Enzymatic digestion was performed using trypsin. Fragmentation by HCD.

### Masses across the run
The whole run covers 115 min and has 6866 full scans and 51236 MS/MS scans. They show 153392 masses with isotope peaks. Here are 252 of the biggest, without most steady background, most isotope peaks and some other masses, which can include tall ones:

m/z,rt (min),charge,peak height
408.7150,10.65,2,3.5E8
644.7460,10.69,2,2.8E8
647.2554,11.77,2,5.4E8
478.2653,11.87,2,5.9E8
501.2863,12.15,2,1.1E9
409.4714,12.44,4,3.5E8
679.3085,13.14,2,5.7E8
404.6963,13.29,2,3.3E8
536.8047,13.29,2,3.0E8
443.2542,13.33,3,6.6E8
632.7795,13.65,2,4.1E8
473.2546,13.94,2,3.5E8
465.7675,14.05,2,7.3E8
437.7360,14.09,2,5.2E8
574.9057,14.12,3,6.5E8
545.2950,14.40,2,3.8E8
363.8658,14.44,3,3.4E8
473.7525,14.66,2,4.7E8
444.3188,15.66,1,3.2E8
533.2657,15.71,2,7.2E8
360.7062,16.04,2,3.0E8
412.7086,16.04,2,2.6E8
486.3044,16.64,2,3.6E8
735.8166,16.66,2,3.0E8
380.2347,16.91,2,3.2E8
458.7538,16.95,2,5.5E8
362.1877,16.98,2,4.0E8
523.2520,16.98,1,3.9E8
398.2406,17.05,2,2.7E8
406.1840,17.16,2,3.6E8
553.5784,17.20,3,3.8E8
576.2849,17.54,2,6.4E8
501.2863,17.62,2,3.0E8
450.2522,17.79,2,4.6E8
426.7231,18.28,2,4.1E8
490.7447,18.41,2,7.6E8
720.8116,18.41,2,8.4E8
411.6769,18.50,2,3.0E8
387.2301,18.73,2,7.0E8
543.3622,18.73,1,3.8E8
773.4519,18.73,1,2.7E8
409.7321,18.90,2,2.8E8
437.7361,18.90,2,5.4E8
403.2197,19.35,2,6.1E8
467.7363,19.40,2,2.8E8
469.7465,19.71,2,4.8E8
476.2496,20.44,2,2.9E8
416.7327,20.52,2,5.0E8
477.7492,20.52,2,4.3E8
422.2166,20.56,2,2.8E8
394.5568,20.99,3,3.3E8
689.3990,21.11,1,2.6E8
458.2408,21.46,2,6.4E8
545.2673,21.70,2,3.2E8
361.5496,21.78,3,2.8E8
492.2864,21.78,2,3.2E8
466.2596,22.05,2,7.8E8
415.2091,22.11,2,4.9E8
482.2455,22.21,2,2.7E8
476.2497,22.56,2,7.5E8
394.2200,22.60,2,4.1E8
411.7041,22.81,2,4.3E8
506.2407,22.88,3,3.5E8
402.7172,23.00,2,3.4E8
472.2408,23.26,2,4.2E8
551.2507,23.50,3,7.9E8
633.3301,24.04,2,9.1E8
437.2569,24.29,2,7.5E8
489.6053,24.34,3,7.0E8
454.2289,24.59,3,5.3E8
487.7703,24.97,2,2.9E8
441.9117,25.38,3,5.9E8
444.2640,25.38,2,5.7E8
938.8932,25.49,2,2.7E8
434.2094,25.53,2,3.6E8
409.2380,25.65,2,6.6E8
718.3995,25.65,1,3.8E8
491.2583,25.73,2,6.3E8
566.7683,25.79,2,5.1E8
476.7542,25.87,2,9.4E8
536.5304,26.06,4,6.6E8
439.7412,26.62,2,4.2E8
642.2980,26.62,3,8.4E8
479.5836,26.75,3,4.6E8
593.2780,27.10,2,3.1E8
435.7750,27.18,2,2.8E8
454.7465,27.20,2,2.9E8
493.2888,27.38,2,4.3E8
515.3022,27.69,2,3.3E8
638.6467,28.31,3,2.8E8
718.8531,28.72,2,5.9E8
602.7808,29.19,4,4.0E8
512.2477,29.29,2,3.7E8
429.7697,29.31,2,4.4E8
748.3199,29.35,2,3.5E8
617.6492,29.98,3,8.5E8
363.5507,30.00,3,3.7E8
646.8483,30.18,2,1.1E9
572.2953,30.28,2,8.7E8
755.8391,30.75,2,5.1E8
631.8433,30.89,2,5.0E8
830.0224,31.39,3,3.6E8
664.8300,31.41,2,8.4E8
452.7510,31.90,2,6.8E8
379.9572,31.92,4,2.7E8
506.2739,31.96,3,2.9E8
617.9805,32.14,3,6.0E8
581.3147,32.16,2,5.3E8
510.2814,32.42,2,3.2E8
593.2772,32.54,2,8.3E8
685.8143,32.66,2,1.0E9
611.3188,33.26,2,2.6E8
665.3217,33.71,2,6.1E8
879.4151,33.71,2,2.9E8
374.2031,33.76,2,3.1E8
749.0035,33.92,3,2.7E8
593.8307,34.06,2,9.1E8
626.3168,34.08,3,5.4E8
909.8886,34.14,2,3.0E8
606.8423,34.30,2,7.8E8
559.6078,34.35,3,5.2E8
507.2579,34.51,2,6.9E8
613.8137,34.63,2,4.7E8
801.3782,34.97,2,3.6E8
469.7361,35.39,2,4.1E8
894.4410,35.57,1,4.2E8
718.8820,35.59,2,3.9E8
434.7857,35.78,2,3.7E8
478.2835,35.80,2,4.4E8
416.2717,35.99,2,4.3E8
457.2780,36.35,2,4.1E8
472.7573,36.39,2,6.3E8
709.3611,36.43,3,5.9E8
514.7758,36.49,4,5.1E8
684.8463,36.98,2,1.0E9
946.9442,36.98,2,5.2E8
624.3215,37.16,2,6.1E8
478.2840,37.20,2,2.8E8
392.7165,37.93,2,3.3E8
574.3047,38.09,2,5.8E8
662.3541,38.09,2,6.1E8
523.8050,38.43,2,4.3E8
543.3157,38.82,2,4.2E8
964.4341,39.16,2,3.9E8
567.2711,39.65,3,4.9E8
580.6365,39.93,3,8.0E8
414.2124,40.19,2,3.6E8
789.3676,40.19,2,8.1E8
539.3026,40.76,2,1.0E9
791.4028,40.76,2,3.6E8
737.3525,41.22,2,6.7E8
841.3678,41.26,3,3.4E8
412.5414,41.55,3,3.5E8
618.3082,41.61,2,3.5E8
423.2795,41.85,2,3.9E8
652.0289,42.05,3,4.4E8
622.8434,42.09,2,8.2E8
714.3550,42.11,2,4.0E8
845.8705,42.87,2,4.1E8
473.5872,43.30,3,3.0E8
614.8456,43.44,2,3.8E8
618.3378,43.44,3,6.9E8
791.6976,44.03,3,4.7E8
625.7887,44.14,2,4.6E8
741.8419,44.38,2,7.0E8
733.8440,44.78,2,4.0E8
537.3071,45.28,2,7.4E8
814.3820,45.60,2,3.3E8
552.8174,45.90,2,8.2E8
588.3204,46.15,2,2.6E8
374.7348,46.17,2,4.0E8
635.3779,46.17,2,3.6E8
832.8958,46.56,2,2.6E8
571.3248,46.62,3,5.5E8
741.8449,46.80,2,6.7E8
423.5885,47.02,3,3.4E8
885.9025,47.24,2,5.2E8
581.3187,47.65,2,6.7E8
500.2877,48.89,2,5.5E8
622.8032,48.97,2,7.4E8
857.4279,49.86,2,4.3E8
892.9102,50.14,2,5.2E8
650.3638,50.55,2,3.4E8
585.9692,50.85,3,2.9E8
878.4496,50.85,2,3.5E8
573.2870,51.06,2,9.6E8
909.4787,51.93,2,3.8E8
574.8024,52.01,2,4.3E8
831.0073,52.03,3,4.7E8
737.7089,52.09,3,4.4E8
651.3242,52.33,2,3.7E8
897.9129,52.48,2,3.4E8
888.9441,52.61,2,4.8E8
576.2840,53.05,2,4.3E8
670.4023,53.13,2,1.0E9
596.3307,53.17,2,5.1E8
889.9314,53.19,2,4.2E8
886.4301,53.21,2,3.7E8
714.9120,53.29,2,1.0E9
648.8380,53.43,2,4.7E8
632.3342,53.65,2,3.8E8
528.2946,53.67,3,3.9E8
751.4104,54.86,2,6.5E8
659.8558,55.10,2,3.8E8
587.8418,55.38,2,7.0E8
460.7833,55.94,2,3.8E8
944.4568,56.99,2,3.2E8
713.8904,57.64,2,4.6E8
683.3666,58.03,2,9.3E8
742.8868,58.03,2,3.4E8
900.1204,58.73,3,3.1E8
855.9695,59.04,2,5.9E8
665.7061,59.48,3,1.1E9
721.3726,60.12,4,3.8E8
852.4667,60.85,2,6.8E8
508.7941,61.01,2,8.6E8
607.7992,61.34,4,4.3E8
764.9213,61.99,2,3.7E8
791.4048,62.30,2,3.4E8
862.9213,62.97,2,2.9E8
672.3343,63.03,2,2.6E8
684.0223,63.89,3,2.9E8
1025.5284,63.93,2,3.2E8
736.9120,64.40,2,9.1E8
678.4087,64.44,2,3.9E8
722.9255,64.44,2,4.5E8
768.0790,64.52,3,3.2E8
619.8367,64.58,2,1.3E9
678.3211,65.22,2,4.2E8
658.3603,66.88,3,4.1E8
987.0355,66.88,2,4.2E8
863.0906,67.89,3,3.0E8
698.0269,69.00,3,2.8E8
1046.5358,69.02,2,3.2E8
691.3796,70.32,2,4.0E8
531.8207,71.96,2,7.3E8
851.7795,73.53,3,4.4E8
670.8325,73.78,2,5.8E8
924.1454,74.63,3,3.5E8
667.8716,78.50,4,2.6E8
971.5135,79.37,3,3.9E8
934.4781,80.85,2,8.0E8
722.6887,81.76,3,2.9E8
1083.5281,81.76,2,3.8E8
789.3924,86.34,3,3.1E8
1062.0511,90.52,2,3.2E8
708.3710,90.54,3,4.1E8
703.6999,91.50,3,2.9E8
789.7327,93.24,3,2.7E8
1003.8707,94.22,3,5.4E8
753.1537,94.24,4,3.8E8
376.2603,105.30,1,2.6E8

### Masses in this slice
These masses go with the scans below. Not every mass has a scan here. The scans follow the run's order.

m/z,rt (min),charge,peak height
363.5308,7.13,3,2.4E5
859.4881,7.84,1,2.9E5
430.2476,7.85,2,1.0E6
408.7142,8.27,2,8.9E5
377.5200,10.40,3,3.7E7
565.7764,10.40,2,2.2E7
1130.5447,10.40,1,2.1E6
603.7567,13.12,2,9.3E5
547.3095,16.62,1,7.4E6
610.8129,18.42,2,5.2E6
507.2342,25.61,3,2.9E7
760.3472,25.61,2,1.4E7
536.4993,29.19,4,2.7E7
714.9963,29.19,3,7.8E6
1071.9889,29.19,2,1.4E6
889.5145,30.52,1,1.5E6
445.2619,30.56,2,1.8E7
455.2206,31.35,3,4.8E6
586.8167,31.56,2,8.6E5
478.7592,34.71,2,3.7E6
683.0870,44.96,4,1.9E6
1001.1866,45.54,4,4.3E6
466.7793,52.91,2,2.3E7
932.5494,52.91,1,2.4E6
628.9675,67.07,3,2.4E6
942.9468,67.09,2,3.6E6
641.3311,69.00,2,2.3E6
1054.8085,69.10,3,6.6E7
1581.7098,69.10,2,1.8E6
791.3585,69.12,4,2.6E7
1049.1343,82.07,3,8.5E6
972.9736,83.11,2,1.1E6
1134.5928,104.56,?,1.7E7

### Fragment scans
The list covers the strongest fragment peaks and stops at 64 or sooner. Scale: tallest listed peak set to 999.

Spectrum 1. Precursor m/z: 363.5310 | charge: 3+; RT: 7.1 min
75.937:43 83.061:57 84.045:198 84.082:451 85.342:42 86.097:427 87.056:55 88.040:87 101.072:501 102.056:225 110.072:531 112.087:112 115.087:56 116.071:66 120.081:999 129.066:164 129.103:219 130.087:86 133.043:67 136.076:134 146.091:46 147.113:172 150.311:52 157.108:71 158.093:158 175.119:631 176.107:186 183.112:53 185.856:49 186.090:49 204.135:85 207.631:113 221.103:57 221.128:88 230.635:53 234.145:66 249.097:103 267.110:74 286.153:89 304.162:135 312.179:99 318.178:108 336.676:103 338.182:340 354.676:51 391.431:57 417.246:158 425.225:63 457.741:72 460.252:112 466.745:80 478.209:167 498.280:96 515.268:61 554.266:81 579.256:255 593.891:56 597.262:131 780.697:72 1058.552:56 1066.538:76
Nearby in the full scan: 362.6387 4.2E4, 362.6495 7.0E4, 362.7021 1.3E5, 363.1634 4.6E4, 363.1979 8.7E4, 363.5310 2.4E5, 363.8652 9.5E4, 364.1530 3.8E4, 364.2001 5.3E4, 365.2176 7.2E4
Leading candidate: RREETLER
Est. probability: 0.99
Marked peaks: 175.12 is y1, 86.10 is immonium L/I, 102.06 is immonium E, 84.05 is immonium E-H2O, 158.09 is y1-NH3, 417.25 is y3, 304.16 is y2, 112.09 is immonium R-NH3, 336.68 is b5 2+, 286.15 is b4 2+, 554.27 is b4-NH3, 466.75 is y7 2+, 457.74 is b7 2+, 157.11 is b2 2+, 425.23 is b3-NH3

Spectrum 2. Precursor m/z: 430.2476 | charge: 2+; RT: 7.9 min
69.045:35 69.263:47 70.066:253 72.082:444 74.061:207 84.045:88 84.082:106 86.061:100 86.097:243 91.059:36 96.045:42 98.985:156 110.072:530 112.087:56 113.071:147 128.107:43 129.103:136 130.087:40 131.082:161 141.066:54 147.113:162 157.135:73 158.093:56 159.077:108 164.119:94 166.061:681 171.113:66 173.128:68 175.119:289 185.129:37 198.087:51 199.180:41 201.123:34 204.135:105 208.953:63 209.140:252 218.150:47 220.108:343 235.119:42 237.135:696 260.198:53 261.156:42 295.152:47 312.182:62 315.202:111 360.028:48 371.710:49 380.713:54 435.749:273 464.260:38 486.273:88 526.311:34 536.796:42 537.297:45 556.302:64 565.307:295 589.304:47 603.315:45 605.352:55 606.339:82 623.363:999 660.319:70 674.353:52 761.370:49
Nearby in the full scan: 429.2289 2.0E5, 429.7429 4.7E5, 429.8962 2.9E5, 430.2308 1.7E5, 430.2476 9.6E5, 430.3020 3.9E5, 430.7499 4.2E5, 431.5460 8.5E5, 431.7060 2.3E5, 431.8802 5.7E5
Leading candidate: VHPTLHR
Est. probability: 0.90
Marked peaks: 623.36 is y5, 237.14 is b2, 110.07 is immonium H, 72.08 is immonium V, 175.12 is y1, 70.07 is immonium P, 209.14 is a2, 86.10 is immonium L/I, 74.06 is immonium T, 606.34 is y5-NH3, 158.09 is y1-NH3, 112.09 is immonium R-NH3, 605.35 is y5-H2O, 380.71 is y6 2+, 371.71 is y6-H2O 2+, 295.15 is y2-NH3, 235.12 is int. HP, 526.31 is y4

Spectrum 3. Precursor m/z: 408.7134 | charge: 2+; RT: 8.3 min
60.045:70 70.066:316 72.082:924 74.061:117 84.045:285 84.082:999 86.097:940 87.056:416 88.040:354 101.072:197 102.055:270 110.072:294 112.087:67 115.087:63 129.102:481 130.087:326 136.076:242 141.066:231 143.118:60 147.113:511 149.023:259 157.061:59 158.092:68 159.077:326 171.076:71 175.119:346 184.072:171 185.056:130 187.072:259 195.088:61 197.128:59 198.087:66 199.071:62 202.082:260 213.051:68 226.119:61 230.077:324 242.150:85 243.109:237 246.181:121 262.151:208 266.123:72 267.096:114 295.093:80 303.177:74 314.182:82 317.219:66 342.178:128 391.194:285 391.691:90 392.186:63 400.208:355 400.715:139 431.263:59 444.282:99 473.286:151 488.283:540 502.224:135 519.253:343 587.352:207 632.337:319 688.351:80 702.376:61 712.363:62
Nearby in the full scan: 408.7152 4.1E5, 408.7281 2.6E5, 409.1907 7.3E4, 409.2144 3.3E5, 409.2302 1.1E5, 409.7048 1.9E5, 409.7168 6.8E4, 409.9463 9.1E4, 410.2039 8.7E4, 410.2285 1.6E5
Leading candidate: NDVGNAVK
Est. probability: 0.99
Marked peaks: 84.08 is immonium K-NH3, 72.08 is immonium V, 488.28 is y5, 147.11 is y1, 129.10 is y1-H2O, 87.06 is a1, 88.04 is immonium D, 130.09 is y1-NH3, 230.08 is b2, 202.08 is a2, 243.11 is int. GNA, 587.35 is y6, 342.18 is int. VGNA, 246.18 is y2, 213.05 is b2-NH3, 317.22 is y3, 702.38 is y7, 431.26 is y4

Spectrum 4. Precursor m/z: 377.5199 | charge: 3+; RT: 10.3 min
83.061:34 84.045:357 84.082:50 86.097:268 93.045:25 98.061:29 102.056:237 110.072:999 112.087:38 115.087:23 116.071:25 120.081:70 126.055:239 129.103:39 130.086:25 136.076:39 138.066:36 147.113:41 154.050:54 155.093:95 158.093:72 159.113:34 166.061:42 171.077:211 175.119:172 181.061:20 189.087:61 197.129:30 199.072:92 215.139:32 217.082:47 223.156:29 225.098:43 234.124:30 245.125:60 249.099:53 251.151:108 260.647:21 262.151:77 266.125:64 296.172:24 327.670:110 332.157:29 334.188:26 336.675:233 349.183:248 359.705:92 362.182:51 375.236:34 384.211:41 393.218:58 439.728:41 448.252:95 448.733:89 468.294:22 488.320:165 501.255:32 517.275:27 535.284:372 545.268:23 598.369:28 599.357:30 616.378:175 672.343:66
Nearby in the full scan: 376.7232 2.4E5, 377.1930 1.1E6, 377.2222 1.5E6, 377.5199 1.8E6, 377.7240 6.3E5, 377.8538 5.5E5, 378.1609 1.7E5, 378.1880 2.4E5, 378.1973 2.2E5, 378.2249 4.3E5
Leading candidate: ESELHSVSSR
Est. probability: 0.99
Marked peaks: 110.07 is immonium H, 535.28 is y5, 84.05 is immonium E-H2O, 86.10 is immonium L/I, 349.18 is y3, 102.06 is a1, 336.68 is y6 2+, 175.12 is y1, 327.67 is y6-H2O 2+, 251.15 is int. LH, 448.25 is y4, 199.07 is b2-H2O, 448.73 is y8-H2O 2+, 262.15 is y2, 158.09 is y1-NH3, 672.34 is y6, 189.09 is a2, 245.13 is y2-NH3, 393.22 is y7 2+, 217.08 is b2, 225.10 is int. HS, 384.21 is y7-H2O 2+, 112.09 is immonium R-NH3, 501.26 is y9 2+, 223.16 is int. LH-CO, 332.16 is y3-NH3, 517.28 is y5-H2O

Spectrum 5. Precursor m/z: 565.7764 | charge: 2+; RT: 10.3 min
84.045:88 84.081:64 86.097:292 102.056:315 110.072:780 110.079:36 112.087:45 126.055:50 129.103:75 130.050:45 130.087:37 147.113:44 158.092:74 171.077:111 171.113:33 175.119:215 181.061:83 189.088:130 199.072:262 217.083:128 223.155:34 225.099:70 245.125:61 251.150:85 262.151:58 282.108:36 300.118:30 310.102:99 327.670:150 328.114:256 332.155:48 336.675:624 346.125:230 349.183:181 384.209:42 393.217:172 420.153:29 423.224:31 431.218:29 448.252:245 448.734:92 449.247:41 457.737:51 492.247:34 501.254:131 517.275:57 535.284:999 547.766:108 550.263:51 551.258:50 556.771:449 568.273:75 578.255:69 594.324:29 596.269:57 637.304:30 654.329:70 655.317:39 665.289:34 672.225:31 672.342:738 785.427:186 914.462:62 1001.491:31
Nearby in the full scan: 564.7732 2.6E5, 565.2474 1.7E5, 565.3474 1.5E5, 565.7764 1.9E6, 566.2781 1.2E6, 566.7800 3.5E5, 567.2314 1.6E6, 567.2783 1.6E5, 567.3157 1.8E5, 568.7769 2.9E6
The same neutral mass as scan 4, in a different charge state and at about the same time. Recurring here: that scan's y2, y3, y4, y5, y6, y6 2+, y7 2+ and y9 2+.
Leading candidate: ESELHSVSSR
Est. probability: 0.99
Marked peaks: 535.28 is y5, 110.07 is immonium H, 672.34 is y6, 336.68 is y6 2+, 556.77 is prec-H2O 2+, 102.06 is a1, 86.10 is immonium L/I, 199.07 is b2-H2O, 328.11 is b3-H2O, 448.25 is y4, 346.13 is b3, 175.12 is y1, 785.43 is y7, 349.18 is y3, 393.22 is y7 2+, 327.67 is y6-H2O 2+, 501.25 is y9 2+, 189.09 is a2, 217.08 is b2, 448.73 is y8-H2O 2+, 84.05 is immonium E-H2O, 251.15 is int. LH, 568.27 is a5, 158.09 is y1-NH3, 225.10 is int. HS, 654.33 is y6-H2O, 578.26 is b5-H2O, 914.46 is y8, 245.13 is y2-NH3, 262.15 is y2, 517.28 is y5-H2O, 596.27 is b5, 457.74 is y8 2+, 332.16 is y3-NH3, 112.09 is immonium R-NH3, 384.21 is y7-H2O 2+, 655.32 is y6-NH3, 223.16 is int. LH-CO, 492.25 is y9-H2O 2+, 665.29 is b6-H2O

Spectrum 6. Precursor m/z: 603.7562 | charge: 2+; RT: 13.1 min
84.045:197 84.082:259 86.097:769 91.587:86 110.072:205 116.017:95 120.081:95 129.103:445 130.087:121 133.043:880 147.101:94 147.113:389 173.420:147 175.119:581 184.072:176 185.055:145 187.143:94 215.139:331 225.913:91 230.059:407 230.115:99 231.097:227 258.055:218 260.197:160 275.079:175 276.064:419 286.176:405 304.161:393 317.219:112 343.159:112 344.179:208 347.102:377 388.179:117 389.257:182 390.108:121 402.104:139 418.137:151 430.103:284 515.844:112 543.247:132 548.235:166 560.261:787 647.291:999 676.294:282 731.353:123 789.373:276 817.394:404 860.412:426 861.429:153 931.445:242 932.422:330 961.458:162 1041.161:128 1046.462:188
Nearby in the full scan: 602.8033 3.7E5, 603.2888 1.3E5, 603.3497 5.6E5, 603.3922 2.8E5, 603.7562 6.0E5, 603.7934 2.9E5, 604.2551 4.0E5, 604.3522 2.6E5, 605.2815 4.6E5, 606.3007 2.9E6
Leading candidate: C[Carbamidomethyl]DAALQEDER
Est. probability: 0.99
Marked peaks: 133.04 is a1, 86.10 is immonium L/I, 175.12 is y1, 860.41 is y7, 276.06 is b2, 304.16 is y2, 347.10 is b3, 676.29 is y5, 789.37 is y6, 931.45 is y8, 258.06 is b2-H2O, 84.05 is immonium E-H2O, 1046.46 is y9, 548.24 is y4, 418.14 is b4

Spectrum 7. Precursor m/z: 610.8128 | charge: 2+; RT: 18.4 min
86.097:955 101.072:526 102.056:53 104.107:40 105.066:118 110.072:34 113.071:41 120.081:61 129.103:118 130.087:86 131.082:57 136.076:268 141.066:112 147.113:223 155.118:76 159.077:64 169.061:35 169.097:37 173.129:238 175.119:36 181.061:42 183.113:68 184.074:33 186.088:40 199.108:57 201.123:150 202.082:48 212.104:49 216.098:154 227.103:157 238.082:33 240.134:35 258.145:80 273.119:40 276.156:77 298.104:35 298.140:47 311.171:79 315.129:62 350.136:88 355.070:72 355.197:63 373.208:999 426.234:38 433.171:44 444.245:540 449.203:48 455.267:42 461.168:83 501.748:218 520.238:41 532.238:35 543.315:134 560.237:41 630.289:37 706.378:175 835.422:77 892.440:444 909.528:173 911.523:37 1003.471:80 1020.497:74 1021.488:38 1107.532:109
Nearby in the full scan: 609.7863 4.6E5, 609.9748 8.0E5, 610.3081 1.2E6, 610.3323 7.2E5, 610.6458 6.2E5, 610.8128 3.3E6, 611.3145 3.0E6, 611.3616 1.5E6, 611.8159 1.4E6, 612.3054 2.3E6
Leading candidate: LSQGEYVAPEK
Est. probability: 0.99
Marked peaks: 373.21 is y3, 86.10 is immonium L/I, 444.25 is y4, 101.07 is immonium Q, 892.44 is y8, 136.08 is immonium Y, 173.13 is a2, 147.11 is y1, 501.75 is y9-H2O 2+, 706.38 is y6, 227.10 is int. PE, 216.10 is int. SQ, 201.12 is b2, 543.32 is y5, 129.10 is y1-H2O, 1107.53 is y10, 350.14 is int. GEY, 130.09 is y1-NH3, 258.15 is y2-H2O, 1003.47 is y9-NH3, 311.17 is b3-H2O, 835.42 is y7, 276.16 is y2, 1020.50 is y9, 183.11 is b2-H2O, 355.20 is y3-H2O, 315.13 is int. QGE, 199.11 is int. PE-CO, 102.06 is immonium E, 449.20 is int. GEYV, 298.14 is int. APE, 186.09 is int. QG, 273.12 is int. SQG, 426.23 is y4-H2O, 169.10 is int. AP

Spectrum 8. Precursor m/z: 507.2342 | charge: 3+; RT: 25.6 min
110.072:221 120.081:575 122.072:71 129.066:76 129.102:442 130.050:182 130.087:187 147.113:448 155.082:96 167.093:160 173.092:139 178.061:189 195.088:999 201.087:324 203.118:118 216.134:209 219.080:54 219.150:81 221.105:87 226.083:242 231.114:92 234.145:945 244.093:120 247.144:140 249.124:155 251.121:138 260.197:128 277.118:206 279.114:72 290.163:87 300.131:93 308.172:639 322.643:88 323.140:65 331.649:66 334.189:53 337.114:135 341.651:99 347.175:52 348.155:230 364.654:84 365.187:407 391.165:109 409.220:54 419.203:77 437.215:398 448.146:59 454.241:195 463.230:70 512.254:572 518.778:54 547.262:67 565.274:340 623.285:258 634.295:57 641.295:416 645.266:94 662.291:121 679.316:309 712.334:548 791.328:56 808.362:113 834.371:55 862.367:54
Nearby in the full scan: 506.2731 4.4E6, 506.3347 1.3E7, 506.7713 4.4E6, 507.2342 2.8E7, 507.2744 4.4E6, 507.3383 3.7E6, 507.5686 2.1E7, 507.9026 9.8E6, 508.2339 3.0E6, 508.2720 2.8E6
Leading candidate: GHLEQNEAEFMSK
Est. probability: 0.99
Marked peaks: 195.09 is b2, 234.15 is y2, 308.17 is b3, 120.08 is immonium F, 512.25 is y4, 712.33 is y6, 147.11 is y1, 129.10 is y1-H2O, 641.30 is y5, 365.19 is y3, 437.22 is b4, 565.27 is b5, 201.09 is int. EA, 679.32 is b6, 623.29 is y5-H2O, 226.08 is int. NE-H2O, 348.16 is y3-NH3, 110.07 is immonium H, 216.13 is y2-H2O, 277.12 is int. EF, 130.09 is y1-NH3, 167.09 is a2, 249.12 is int. EF-CO, 173.09 is int. EA-CO, 251.12 is int. FM-CO, 662.29 is b6-NH3, 244.09 is int. NE, 808.36 is b7, 290.16 is b3-H2O, 419.20 is b4-H2O, 279.11 is int. FM, 547.26 is b5-H2O, 331.65 is b6-NH3 2+, 791.33 is b7-NH3, 409.22 is a4, 219.08 is int. MS, 862.37 is b8-NH3, 347.18 is y3-H2O

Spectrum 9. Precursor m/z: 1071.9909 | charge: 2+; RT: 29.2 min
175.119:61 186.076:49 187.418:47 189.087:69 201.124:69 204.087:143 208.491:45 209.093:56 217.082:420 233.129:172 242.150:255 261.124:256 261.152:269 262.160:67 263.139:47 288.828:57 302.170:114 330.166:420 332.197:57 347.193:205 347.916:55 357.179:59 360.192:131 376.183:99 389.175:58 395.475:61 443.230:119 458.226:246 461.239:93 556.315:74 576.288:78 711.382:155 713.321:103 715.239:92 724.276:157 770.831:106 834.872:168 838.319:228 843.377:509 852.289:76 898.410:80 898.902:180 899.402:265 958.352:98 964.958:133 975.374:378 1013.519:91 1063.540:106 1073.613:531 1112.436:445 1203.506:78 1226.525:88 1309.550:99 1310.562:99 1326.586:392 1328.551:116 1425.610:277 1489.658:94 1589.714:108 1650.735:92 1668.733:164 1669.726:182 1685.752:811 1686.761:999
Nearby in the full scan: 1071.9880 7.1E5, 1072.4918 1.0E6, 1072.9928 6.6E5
Leading candidate: TDIQPYVTIHHNC[Carbamidomethyl]GMDNK
Est. probability: 0.99
Marked peaks: 1686.76 is y14 M+1, 1685.75 is y14, 843.38 is y14 2+, 1112.44 is y9, 217.08 is b2, 330.17 is b3, 975.37 is y8, 261.15 is y2, 899.40 is y15-NH3 2+ M+1, 261.12 is int. PY, 242.15 is int. IQ, 458.23 is b4, 838.32 is y7, 1669.73 is y14-NH3 M+1, 898.90 is y15-NH3 2+, 233.13 is int. PY-CO, 834.87 is y14-NH3 2+, 1668.73 is y14-NH3, 724.28 is y6, 711.38 is int. PYVTIH, 360.19 is int. PYV, 302.17 is a3, 713.32 is y12 2+, 376.18 is y3, 1309.55 is y11-NH3, 1310.56 is y11-NH3 M+1, 958.35 is y8-NH3, 461.24 is int. PYVT, 898.41 is y15-H2O 2+, 576.29 is b10-NH3 2+, 189.09 is a2, 201.12 is int. VT, 357.18 is int. DIQ, 263.14 is int. YV

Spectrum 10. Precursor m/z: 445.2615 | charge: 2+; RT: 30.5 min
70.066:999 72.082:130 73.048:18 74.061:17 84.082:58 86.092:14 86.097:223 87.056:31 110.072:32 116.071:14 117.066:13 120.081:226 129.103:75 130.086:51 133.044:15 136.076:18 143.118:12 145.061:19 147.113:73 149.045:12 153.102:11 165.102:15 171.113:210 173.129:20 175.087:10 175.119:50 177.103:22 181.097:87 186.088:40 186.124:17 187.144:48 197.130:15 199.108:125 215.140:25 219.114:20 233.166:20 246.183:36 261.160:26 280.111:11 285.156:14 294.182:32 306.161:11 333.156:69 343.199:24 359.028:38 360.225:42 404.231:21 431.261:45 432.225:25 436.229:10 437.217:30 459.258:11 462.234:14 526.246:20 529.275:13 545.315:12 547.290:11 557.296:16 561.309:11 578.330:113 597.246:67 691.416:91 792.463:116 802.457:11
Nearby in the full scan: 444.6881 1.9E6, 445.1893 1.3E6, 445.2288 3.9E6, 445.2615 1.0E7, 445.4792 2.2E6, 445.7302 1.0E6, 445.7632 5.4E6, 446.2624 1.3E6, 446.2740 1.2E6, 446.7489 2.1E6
Leading candidate: PTIFANVK
Est. probability: 0.99
Marked peaks: 70.07 is immonium P, 120.08 is immonium F, 86.10 is immonium L/I, 171.11 is a2, 72.08 is immonium V, 199.11 is b2, 792.46 is y7, 578.33 is y5, 691.42 is y6, 181.10 is b2-H2O, 129.10 is y1-H2O, 147.11 is y1, 333.16 is int. FAN, 84.08 is immonium K-NH3, 130.09 is y1-NH3, 187.14 is int. TI-CO, 431.26 is y4, 360.23 is y3, 186.09 is int. AN, 246.18 is y2, 294.18 is b3-H2O, 87.06 is immonium N, 261.16 is int. IF, 432.23 is int. FANV, 215.14 is int. TI, 343.20 is y3-NH3, 219.11 is int. FA, 233.17 is int. IF-CO, 74.06 is immonium T, 197.13 is int. TI-H2O, 285.16 is int. ANV, 459.26 is b4, 561.31 is y5-NH3

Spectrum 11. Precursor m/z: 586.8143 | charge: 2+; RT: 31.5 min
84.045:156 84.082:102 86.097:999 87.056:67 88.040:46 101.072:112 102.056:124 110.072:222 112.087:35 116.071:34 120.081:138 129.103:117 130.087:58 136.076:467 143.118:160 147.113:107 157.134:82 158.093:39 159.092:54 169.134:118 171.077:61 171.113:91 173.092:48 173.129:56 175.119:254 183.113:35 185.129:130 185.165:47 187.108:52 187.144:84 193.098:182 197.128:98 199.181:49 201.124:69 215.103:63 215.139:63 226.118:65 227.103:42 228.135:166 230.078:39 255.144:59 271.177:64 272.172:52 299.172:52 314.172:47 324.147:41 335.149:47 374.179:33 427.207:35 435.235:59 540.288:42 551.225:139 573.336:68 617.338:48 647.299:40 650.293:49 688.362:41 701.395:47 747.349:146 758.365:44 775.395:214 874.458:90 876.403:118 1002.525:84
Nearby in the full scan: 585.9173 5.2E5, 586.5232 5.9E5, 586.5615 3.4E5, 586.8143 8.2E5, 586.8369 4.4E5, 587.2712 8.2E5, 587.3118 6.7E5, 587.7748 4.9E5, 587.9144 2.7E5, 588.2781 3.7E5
Leading candidate: GLGAVSDTISPR
Est. probability: 0.90
Marked peaks: 86.10 is immonium L/I, 175.12 is y1, 775.40 is y7, 228.14 is b3, 143.12 is a2, 171.11 is b2, 874.46 is y8, 1002.53 is y10, 573.34 is y5, 271.18 is a4, 255.14 is y2-NH3, 272.17 is y2, 299.17 is b4, 88.04 is immonium D, 758.37 is y7-NH3, 688.36 is y6, 158.09 is y1-NH3, 112.09 is immonium R-NH3

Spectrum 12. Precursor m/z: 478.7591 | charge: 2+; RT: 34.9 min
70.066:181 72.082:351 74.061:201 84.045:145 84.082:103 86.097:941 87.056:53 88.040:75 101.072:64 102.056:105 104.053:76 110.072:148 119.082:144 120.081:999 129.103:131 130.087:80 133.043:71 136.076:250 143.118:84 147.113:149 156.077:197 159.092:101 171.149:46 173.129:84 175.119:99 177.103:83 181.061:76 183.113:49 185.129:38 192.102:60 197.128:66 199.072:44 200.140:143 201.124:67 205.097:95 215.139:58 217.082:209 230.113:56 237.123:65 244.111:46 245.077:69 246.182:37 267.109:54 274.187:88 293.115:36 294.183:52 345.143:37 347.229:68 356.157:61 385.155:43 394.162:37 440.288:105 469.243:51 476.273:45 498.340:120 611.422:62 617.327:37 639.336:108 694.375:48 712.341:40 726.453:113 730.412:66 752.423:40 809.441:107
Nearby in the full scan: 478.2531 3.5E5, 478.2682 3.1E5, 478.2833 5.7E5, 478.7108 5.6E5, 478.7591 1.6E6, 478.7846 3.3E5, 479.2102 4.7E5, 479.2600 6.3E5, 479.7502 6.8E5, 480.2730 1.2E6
Leading candidate: FGIYETVK
Est. probability: 0.99
Marked peaks: 120.08 is immonium F, 86.10 is immonium L/I, 72.08 is immonium V, 136.08 is immonium Y, 74.06 is immonium T, 147.11 is y1, 84.05 is immonium E-H2O, 129.10 is y1-H2O, 639.34 is y5, 809.44 is y7, 102.06 is immonium E, 84.08 is immonium K-NH3, 205.10 is b2, 173.13 is int. TV-CO, 177.10 is a2, 130.09 is y1-NH3, 347.23 is y3, 201.12 is int. TV, 183.11 is int. TV-H2O, 476.27 is y4, 752.42 is y6, 246.18 is y2, 394.16 is int. YET, 293.12 is int. YE

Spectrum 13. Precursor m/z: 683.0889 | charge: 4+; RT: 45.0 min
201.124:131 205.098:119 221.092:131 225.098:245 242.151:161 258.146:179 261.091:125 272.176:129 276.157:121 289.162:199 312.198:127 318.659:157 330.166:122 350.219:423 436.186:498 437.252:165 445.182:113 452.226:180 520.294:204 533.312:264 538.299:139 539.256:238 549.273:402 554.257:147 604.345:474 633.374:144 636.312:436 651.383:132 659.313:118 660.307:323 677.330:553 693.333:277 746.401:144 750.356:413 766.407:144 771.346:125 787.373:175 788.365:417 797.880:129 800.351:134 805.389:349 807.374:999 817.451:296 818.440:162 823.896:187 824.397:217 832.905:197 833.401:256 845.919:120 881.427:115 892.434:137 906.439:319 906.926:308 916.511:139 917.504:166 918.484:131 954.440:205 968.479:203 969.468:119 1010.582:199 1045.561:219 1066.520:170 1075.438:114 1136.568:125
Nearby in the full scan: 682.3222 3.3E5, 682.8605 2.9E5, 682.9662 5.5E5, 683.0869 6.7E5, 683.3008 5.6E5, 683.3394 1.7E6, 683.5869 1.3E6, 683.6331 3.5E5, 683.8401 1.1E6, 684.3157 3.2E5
Leading candidate: VIHSTIDSDATQSHTAFLQQLC[Carbamidomethyl]EK
Est. probability: 0.99
Marked peaks: 677.33 is y5, 436.19 is y3, 350.22 is b3, 788.37 is y6-NH3, 549.27 is y4, 805.39 is y6, 660.31 is y5-NH3, 906.44 is b17 2+, 833.40 is b16 2+ M+1, 225.10 is int. HS, 824.40 is b16-NH3 2+, 520.29 is b5-H2O, 968.48 is b9, 832.91 is b16 2+, 823.90 is b16-H2O 2+, 258.15 is y2-H2O, 787.37 is y6-H2O, 437.25 is b4, 242.15 is int. LQ, 633.37 is b6-H2O, 766.41 is b7, 538.30 is b5, 651.38 is b6, 918.48 is y7, 1136.57 is y9, 330.17 is y5-H2O 2+, 276.16 is y2, 845.92 is y14 2+, 659.31 is y5-H2O, 881.43 is y15 2+

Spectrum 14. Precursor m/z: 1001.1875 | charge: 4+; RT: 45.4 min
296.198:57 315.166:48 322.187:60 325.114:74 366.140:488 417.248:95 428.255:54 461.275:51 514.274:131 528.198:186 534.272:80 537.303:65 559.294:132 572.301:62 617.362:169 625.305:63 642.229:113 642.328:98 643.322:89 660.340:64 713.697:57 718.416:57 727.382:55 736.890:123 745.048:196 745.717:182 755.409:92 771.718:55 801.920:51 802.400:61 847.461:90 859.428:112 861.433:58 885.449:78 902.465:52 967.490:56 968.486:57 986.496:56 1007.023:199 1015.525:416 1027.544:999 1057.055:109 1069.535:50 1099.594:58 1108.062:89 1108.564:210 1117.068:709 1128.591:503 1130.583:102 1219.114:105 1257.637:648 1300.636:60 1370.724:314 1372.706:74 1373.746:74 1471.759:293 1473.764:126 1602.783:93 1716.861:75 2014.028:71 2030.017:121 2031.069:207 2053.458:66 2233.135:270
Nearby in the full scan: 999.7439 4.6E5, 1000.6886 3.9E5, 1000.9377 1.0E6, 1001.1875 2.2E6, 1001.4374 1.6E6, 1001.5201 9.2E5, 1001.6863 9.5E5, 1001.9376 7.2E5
Leading candidate: no confident match

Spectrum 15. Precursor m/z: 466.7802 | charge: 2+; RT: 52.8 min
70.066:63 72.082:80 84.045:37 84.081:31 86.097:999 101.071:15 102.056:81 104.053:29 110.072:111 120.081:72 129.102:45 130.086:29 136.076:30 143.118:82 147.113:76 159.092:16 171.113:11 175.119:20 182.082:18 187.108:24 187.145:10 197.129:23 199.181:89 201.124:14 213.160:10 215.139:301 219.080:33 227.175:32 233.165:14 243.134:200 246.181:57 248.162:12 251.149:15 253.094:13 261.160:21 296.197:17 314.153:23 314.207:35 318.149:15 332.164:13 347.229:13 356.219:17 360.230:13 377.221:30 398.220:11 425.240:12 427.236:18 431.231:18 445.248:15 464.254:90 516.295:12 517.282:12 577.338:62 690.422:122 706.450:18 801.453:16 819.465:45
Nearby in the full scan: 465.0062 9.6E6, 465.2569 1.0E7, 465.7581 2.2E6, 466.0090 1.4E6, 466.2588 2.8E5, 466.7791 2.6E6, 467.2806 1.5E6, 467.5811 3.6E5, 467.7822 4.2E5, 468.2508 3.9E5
Leading candidate: LELLSMVK
Est. probability: 0.99
Marked peaks: 86.10 is immonium L/I, 215.14 is a2, 243.13 is b2, 690.42 is y6, 464.25 is y4, 199.18 is int. LL-CO, 102.06 is immonium E, 72.08 is immonium V, 147.11 is y1, 577.34 is y5, 246.18 is y2, 819.47 is y7, 129.10 is y1-H2O, 84.05 is immonium E-H2O, 314.21 is int. LLS, 219.08 is int. SM, 227.18 is int. LL, 84.08 is immonium K-NH3, 377.22 is y3, 104.05 is immonium M, 130.09 is y1-NH3, 314.15 is int. LSM-H2O, 431.23 is int. LSMV, 296.20 is int. LLS-H2O, 356.22 is b3, 801.45 is y7-H2O, 318.15 is int. SMV, 445.25 is int. LLSM, 201.12 is int. LS, 332.16 is int. LSM

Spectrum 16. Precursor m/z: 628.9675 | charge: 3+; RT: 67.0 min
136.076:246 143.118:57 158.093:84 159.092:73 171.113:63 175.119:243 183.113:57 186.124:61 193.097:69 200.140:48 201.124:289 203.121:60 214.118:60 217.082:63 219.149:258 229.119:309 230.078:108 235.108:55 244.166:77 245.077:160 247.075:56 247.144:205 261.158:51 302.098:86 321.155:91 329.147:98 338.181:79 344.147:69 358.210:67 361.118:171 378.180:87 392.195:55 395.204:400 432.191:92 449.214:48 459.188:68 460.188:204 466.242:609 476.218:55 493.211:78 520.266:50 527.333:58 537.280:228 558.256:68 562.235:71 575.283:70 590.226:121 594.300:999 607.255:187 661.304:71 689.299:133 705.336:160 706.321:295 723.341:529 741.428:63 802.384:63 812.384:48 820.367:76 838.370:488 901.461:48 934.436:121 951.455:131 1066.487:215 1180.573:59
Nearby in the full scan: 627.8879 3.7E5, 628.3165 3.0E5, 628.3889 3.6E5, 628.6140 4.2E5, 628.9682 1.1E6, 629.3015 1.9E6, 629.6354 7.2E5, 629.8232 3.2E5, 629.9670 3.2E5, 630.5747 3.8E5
Leading candidate: FVMDNVLDLDEGAAGYR
Est. probability: 0.99
Marked peaks: 594.30 is y6, 466.24 is y4, 723.34 is y7, 838.37 is y8, 395.20 is y3, 229.12 is int. LD, 706.32 is b6, 201.12 is int. LD-CO, 219.15 is a2, 136.08 is immonium Y, 175.12 is y1, 537.28 is y5, 1066.49 is y10, 247.14 is b2, 460.19 is int. VMDN, 607.26 is b5, 361.12 is int. MDN, 705.34 is y7-H2O, 245.08 is int. DE, 689.30 is b6-NH3, 951.46 is y9, 590.23 is b5-NH3, 934.44 is b8, 230.08 is int. DN, 329.15 is int. DNV, 321.16 is y2-NH3, 302.10 is int. DEG, 158.09 is y1-NH3, 338.18 is y2, 493.21 is b4, 820.37 is y8-H2O, 344.15 is int. DLD, 802.38 is b7-NH3, 217.08 is int. DE-CO, 186.12 is int. NV-CO, 214.12 is int. NV, 247.08 is int. MD, 449.21 is y4-NH3

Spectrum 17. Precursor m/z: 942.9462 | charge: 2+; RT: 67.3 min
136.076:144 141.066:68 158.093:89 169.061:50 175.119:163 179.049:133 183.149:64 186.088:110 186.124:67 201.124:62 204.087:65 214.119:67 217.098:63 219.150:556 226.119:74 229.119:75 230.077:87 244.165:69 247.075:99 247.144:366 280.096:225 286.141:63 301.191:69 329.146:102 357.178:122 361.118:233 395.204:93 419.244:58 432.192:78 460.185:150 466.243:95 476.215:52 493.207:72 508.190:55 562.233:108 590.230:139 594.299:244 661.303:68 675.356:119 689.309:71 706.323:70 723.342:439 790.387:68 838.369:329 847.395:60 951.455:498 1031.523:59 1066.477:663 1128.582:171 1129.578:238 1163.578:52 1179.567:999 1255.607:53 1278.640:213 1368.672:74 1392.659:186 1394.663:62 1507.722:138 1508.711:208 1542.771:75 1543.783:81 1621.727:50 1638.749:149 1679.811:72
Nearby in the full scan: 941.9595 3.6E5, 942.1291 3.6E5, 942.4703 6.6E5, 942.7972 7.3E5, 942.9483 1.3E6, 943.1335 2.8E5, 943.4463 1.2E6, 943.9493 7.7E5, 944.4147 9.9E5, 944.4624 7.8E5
Same neutral mass as scan 16, in a different charge state and at about the same time. The peaks in common include scan 16's y1, y3, y4, y6, y7, y8, y9 and y10.
Leading candidate: FVMDNVLDLDEGAAGYR
Est. probability: 0.99
Marked peaks: 1179.57 is y11, 1066.48 is y10, 219.15 is a2, 951.46 is y9, 723.34 is y7, 247.14 is b2, 838.37 is y8, 594.30 is y6, 361.12 is int. MDN, 1278.64 is y12, 175.12 is y1, 460.19 is int. VMDN, 1638.75 is y15, 136.08 is immonium Y, 590.23 is b5-NH3, 329.15 is int. DNV, 247.08 is int. MD, 466.24 is y4, 395.20 is y3, 158.09 is y1-NH3, 230.08 is int. DN, 229.12 is int. LD, 493.21 is b4, 706.32 is b6, 214.12 is int. NV, 186.12 is int. NV-CO, 201.12 is int. LD-CO, 1621.73 is y15-NH3

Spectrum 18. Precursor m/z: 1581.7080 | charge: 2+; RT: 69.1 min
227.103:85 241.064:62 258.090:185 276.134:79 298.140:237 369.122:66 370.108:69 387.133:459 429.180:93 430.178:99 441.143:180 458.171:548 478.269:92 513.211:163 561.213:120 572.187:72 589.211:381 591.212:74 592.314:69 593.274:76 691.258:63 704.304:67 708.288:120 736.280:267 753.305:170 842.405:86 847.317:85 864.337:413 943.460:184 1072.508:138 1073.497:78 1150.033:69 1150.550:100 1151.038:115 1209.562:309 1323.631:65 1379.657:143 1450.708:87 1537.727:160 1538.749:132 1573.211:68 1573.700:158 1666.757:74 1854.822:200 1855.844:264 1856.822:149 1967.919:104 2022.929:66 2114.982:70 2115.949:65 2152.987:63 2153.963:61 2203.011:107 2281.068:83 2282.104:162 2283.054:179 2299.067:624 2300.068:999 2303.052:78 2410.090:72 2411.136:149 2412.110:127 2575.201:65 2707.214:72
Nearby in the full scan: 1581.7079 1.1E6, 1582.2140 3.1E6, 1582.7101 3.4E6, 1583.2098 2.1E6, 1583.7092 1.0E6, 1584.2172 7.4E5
Leading candidate: C[Carbamidomethyl]PEAMFQPSFLGMESAGIHETSYNSIMK
Est. probability: 0.99
Marked peaks: 2300.07 is y21 M+1, 2299.07 is y21, 458.17 is b4, 387.13 is b3, 864.34 is b7, 589.21 is b5, 1209.56 is y10, 736.28 is b6, 298.14 is int. PEA, 1854.82 is y17, 258.09 is b2, 943.46 is y8, 1537.73 is y14, 1573.70 is prec-NH3 2+ M+1, 1379.66 is y12, 1072.51 is y9, 708.29 is a6, 561.21 is a5, 1967.92 is y18, 430.18 is a4, 429.18 is int. PEAM, 478.27 is y4, 1450.71 is y13, 842.41 is y7, 227.10 is int. PE, 847.32 is b7-NH3, 2281.07 is y21-H2O, 276.13 is int. FQ, 1666.76 is y15, 2410.09 is y22-NH3, 2114.98 is y19, 592.31 is y5, 1150.03 is y21 2+, 1573.21 is prec-NH3 2+, 704.30 is int. PEAMFQ, 369.12 is b3-H2O

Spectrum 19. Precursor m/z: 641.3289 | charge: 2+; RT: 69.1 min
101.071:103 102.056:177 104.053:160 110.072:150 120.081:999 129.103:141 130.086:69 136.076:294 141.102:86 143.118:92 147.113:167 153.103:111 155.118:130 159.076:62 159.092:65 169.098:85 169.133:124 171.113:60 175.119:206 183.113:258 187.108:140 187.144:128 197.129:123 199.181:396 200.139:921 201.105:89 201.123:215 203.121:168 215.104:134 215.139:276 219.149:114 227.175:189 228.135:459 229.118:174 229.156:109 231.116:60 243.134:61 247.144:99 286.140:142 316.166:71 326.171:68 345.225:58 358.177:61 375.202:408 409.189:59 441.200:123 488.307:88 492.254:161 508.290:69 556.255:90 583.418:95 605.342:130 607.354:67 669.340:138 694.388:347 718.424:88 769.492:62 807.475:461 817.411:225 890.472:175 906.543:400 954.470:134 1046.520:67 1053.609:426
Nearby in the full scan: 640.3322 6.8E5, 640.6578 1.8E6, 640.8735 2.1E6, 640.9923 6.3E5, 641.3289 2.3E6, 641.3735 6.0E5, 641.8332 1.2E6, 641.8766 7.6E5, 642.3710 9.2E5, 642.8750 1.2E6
Leading candidate: VDIGDILFSM[Oxidation]R
Est. probability: 0.99
Marked peaks: 120.08 is immonium F, 175.12 is y1, 890.47 is y8-CH4SO, 492.25 is y4-CH4SO, 104.05 is immonium M, 187.11 is a2, 669.34 is y5, 215.10 is b2, 954.47 is y8, 605.34 is y5-CH4SO, 556.26 is y4, 718.42 is y6-CH4SO, 326.17 is y5-H2O 2+, 409.19 is y3
Probable co-eluting peptide: NLFVISVYGIR (2+, m/z 640.87): 228.14 is b2, 345.23 is y3, 375.20 is b3, 508.29 is y4, 607.35 is y5, 694.39 is y6, 807.48 is y7, 906.54 is y8, 1053.61 is y9

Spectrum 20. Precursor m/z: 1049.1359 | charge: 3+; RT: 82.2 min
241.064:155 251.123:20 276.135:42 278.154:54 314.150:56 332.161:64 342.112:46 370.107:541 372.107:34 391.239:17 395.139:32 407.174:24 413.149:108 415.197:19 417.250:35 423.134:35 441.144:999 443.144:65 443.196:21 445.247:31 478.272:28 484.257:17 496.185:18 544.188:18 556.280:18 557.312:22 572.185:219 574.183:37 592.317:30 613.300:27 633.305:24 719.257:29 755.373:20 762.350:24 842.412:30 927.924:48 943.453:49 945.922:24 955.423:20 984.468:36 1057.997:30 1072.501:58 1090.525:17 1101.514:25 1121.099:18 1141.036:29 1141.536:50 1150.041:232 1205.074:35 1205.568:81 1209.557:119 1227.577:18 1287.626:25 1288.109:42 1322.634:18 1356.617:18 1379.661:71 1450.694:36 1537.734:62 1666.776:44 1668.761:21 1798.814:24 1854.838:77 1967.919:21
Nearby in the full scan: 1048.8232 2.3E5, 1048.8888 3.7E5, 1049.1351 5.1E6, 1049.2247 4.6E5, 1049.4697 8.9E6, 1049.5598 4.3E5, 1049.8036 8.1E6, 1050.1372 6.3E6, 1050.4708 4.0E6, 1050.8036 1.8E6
Relative to scan 18, this peptide measures about 17.02 Da lighter. Recurring here: scan 18's y10, y12, y13, y14, y15, y17, y18 and y21 2+. Shifted by that mass: that scan's b3 to 370.11, b4 to 441.14, b5 to 572.19, b6 to 719.26.
Leading candidate: C[Pyro-carbamidomethyl]PEAMFQPSFLGMESAGIHETSYNSIMK
Est. probability: 0.75
Marked peaks: 441.14 is b4, 370.11 is b3, 1150.04 is y21 2+, 572.19 is b5, 241.06 is b2, 1209.56 is y10, 413.15 is a4, 1205.57 is y22-NH3 2+, 1854.84 is y17, 1379.66 is y12, 332.16 is int. PSF, 1537.73 is y14, 1072.50 is y9, 314.15 is int. PSF-H2O, 278.15 is y2, 1141.54 is y21-NH3 2+, 943.45 is y8, 927.92 is y17 2+, 342.11 is a3, 1666.78 is y15, 276.14 is int. FQ, 1450.69 is y13, 984.47 is y18 2+, 423.13 is b4-H2O, 1205.07 is y22-H2O 2+, 445.25 is int. PSFL, 1058.00 is y19 2+, 592.32 is y5, 842.41 is y7, 1141.04 is y21-H2O 2+, 719.26 is b6, 478.27 is y4, 1101.51 is y20 2+, 633.31 is int. PSFLGM, 407.17 is int. MFQ, 1967.92 is y18, 755.37 is y6, 544.19 is a5, 1322.63 is y11, 391.24 is y3

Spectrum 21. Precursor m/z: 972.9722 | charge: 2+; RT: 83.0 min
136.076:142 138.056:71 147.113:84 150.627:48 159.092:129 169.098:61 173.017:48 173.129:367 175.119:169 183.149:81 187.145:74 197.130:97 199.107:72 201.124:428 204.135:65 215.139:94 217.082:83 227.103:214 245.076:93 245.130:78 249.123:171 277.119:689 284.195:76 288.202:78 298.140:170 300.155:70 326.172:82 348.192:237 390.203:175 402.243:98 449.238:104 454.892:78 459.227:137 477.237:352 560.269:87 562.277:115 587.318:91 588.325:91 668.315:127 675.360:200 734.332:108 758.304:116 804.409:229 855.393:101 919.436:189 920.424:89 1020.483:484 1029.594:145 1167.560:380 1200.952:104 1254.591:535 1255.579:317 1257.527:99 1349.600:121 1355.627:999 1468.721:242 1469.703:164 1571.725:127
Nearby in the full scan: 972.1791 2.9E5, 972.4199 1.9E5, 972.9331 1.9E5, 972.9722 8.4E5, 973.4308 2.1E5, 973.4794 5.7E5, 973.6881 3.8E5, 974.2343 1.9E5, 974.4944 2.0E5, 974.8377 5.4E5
Leading candidate: SIFEITSFTDELC[Carbamidomethyl]NLR
Est. probability: 0.99
Marked peaks: 1355.63 is y11, 277.12 is int. FE, 1254.59 is y10, 1020.48 is y8, 201.12 is b2, 1167.56 is y9, 173.13 is a2, 477.24 is b4, 1468.72 is y12, 348.19 is b3, 804.41 is y6, 675.36 is y5, 919.44 is y7, 390.20 is int. IFE, 249.12 is int. FT, 175.12 is y1, 459.23 is b4-H2O, 562.28 is y4, 449.24 is a4, 402.24 is y3, 197.13 is int. IT-H2O, 215.14 is int. IT, 245.08 is int. DE, 217.08 is int. TD, 288.20 is y2, 187.15 is int. IT-CO

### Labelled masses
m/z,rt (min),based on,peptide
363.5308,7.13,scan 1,RREETLER
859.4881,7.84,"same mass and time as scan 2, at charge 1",VHPTLHR
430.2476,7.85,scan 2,VHPTLHR
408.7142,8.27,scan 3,NDVGNAVK
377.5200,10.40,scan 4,ESELHSVSSR
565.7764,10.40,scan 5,ESELHSVSSR
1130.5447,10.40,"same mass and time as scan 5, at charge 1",ESELHSVSSR
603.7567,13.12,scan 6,C[Carbamidomethyl]DAALQEDER
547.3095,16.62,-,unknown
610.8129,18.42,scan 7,LSQGEYVAPEK
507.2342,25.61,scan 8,GHLEQNEAEFMSK
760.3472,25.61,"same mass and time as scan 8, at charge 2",GHLEQNEAEFMSK
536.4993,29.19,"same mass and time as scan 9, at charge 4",TDIQPYVTIHHNC[Carbamidomethyl]GMDNK
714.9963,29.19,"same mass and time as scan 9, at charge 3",TDIQPYVTIHHNC[Carbamidomethyl]GMDNK
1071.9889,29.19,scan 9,TDIQPYVTIHHNC[Carbamidomethyl]GMDNK
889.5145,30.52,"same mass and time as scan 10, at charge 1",PTIFANVK
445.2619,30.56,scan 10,PTIFANVK
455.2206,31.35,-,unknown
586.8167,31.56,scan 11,GLGAVSDTISPR
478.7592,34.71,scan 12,FGIYETVK
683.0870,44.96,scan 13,VIHSTIDSDATQSHTAFLQQLC[Carbamidomethyl]EK
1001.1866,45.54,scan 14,unknown
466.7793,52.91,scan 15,LELLSMVK
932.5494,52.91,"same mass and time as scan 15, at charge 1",LELLSMVK
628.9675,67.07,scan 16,FVMDNVLDLDEGAAGYR
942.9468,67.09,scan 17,FVMDNVLDLDEGAAGYR
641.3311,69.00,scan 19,VDIGDILFSM[Oxidation]R
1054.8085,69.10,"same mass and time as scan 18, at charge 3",C[Carbamidomethyl]PEAMFQPSFLGMESAGIHETSYNSIMK
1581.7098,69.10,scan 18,C[Carbamidomethyl]PEAMFQPSFLGMESAGIHETSYNSIMK
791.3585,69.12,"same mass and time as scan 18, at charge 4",C[Carbamidomethyl]PEAMFQPSFLGMESAGIHETSYNSIMK
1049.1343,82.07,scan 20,C[Pyro-carbamidomethyl]PEAMFQPSFLGMESAGIHETSYNSIMK (uncertain)
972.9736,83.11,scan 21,SIFEITSFTDELC[Carbamidomethyl]NLR
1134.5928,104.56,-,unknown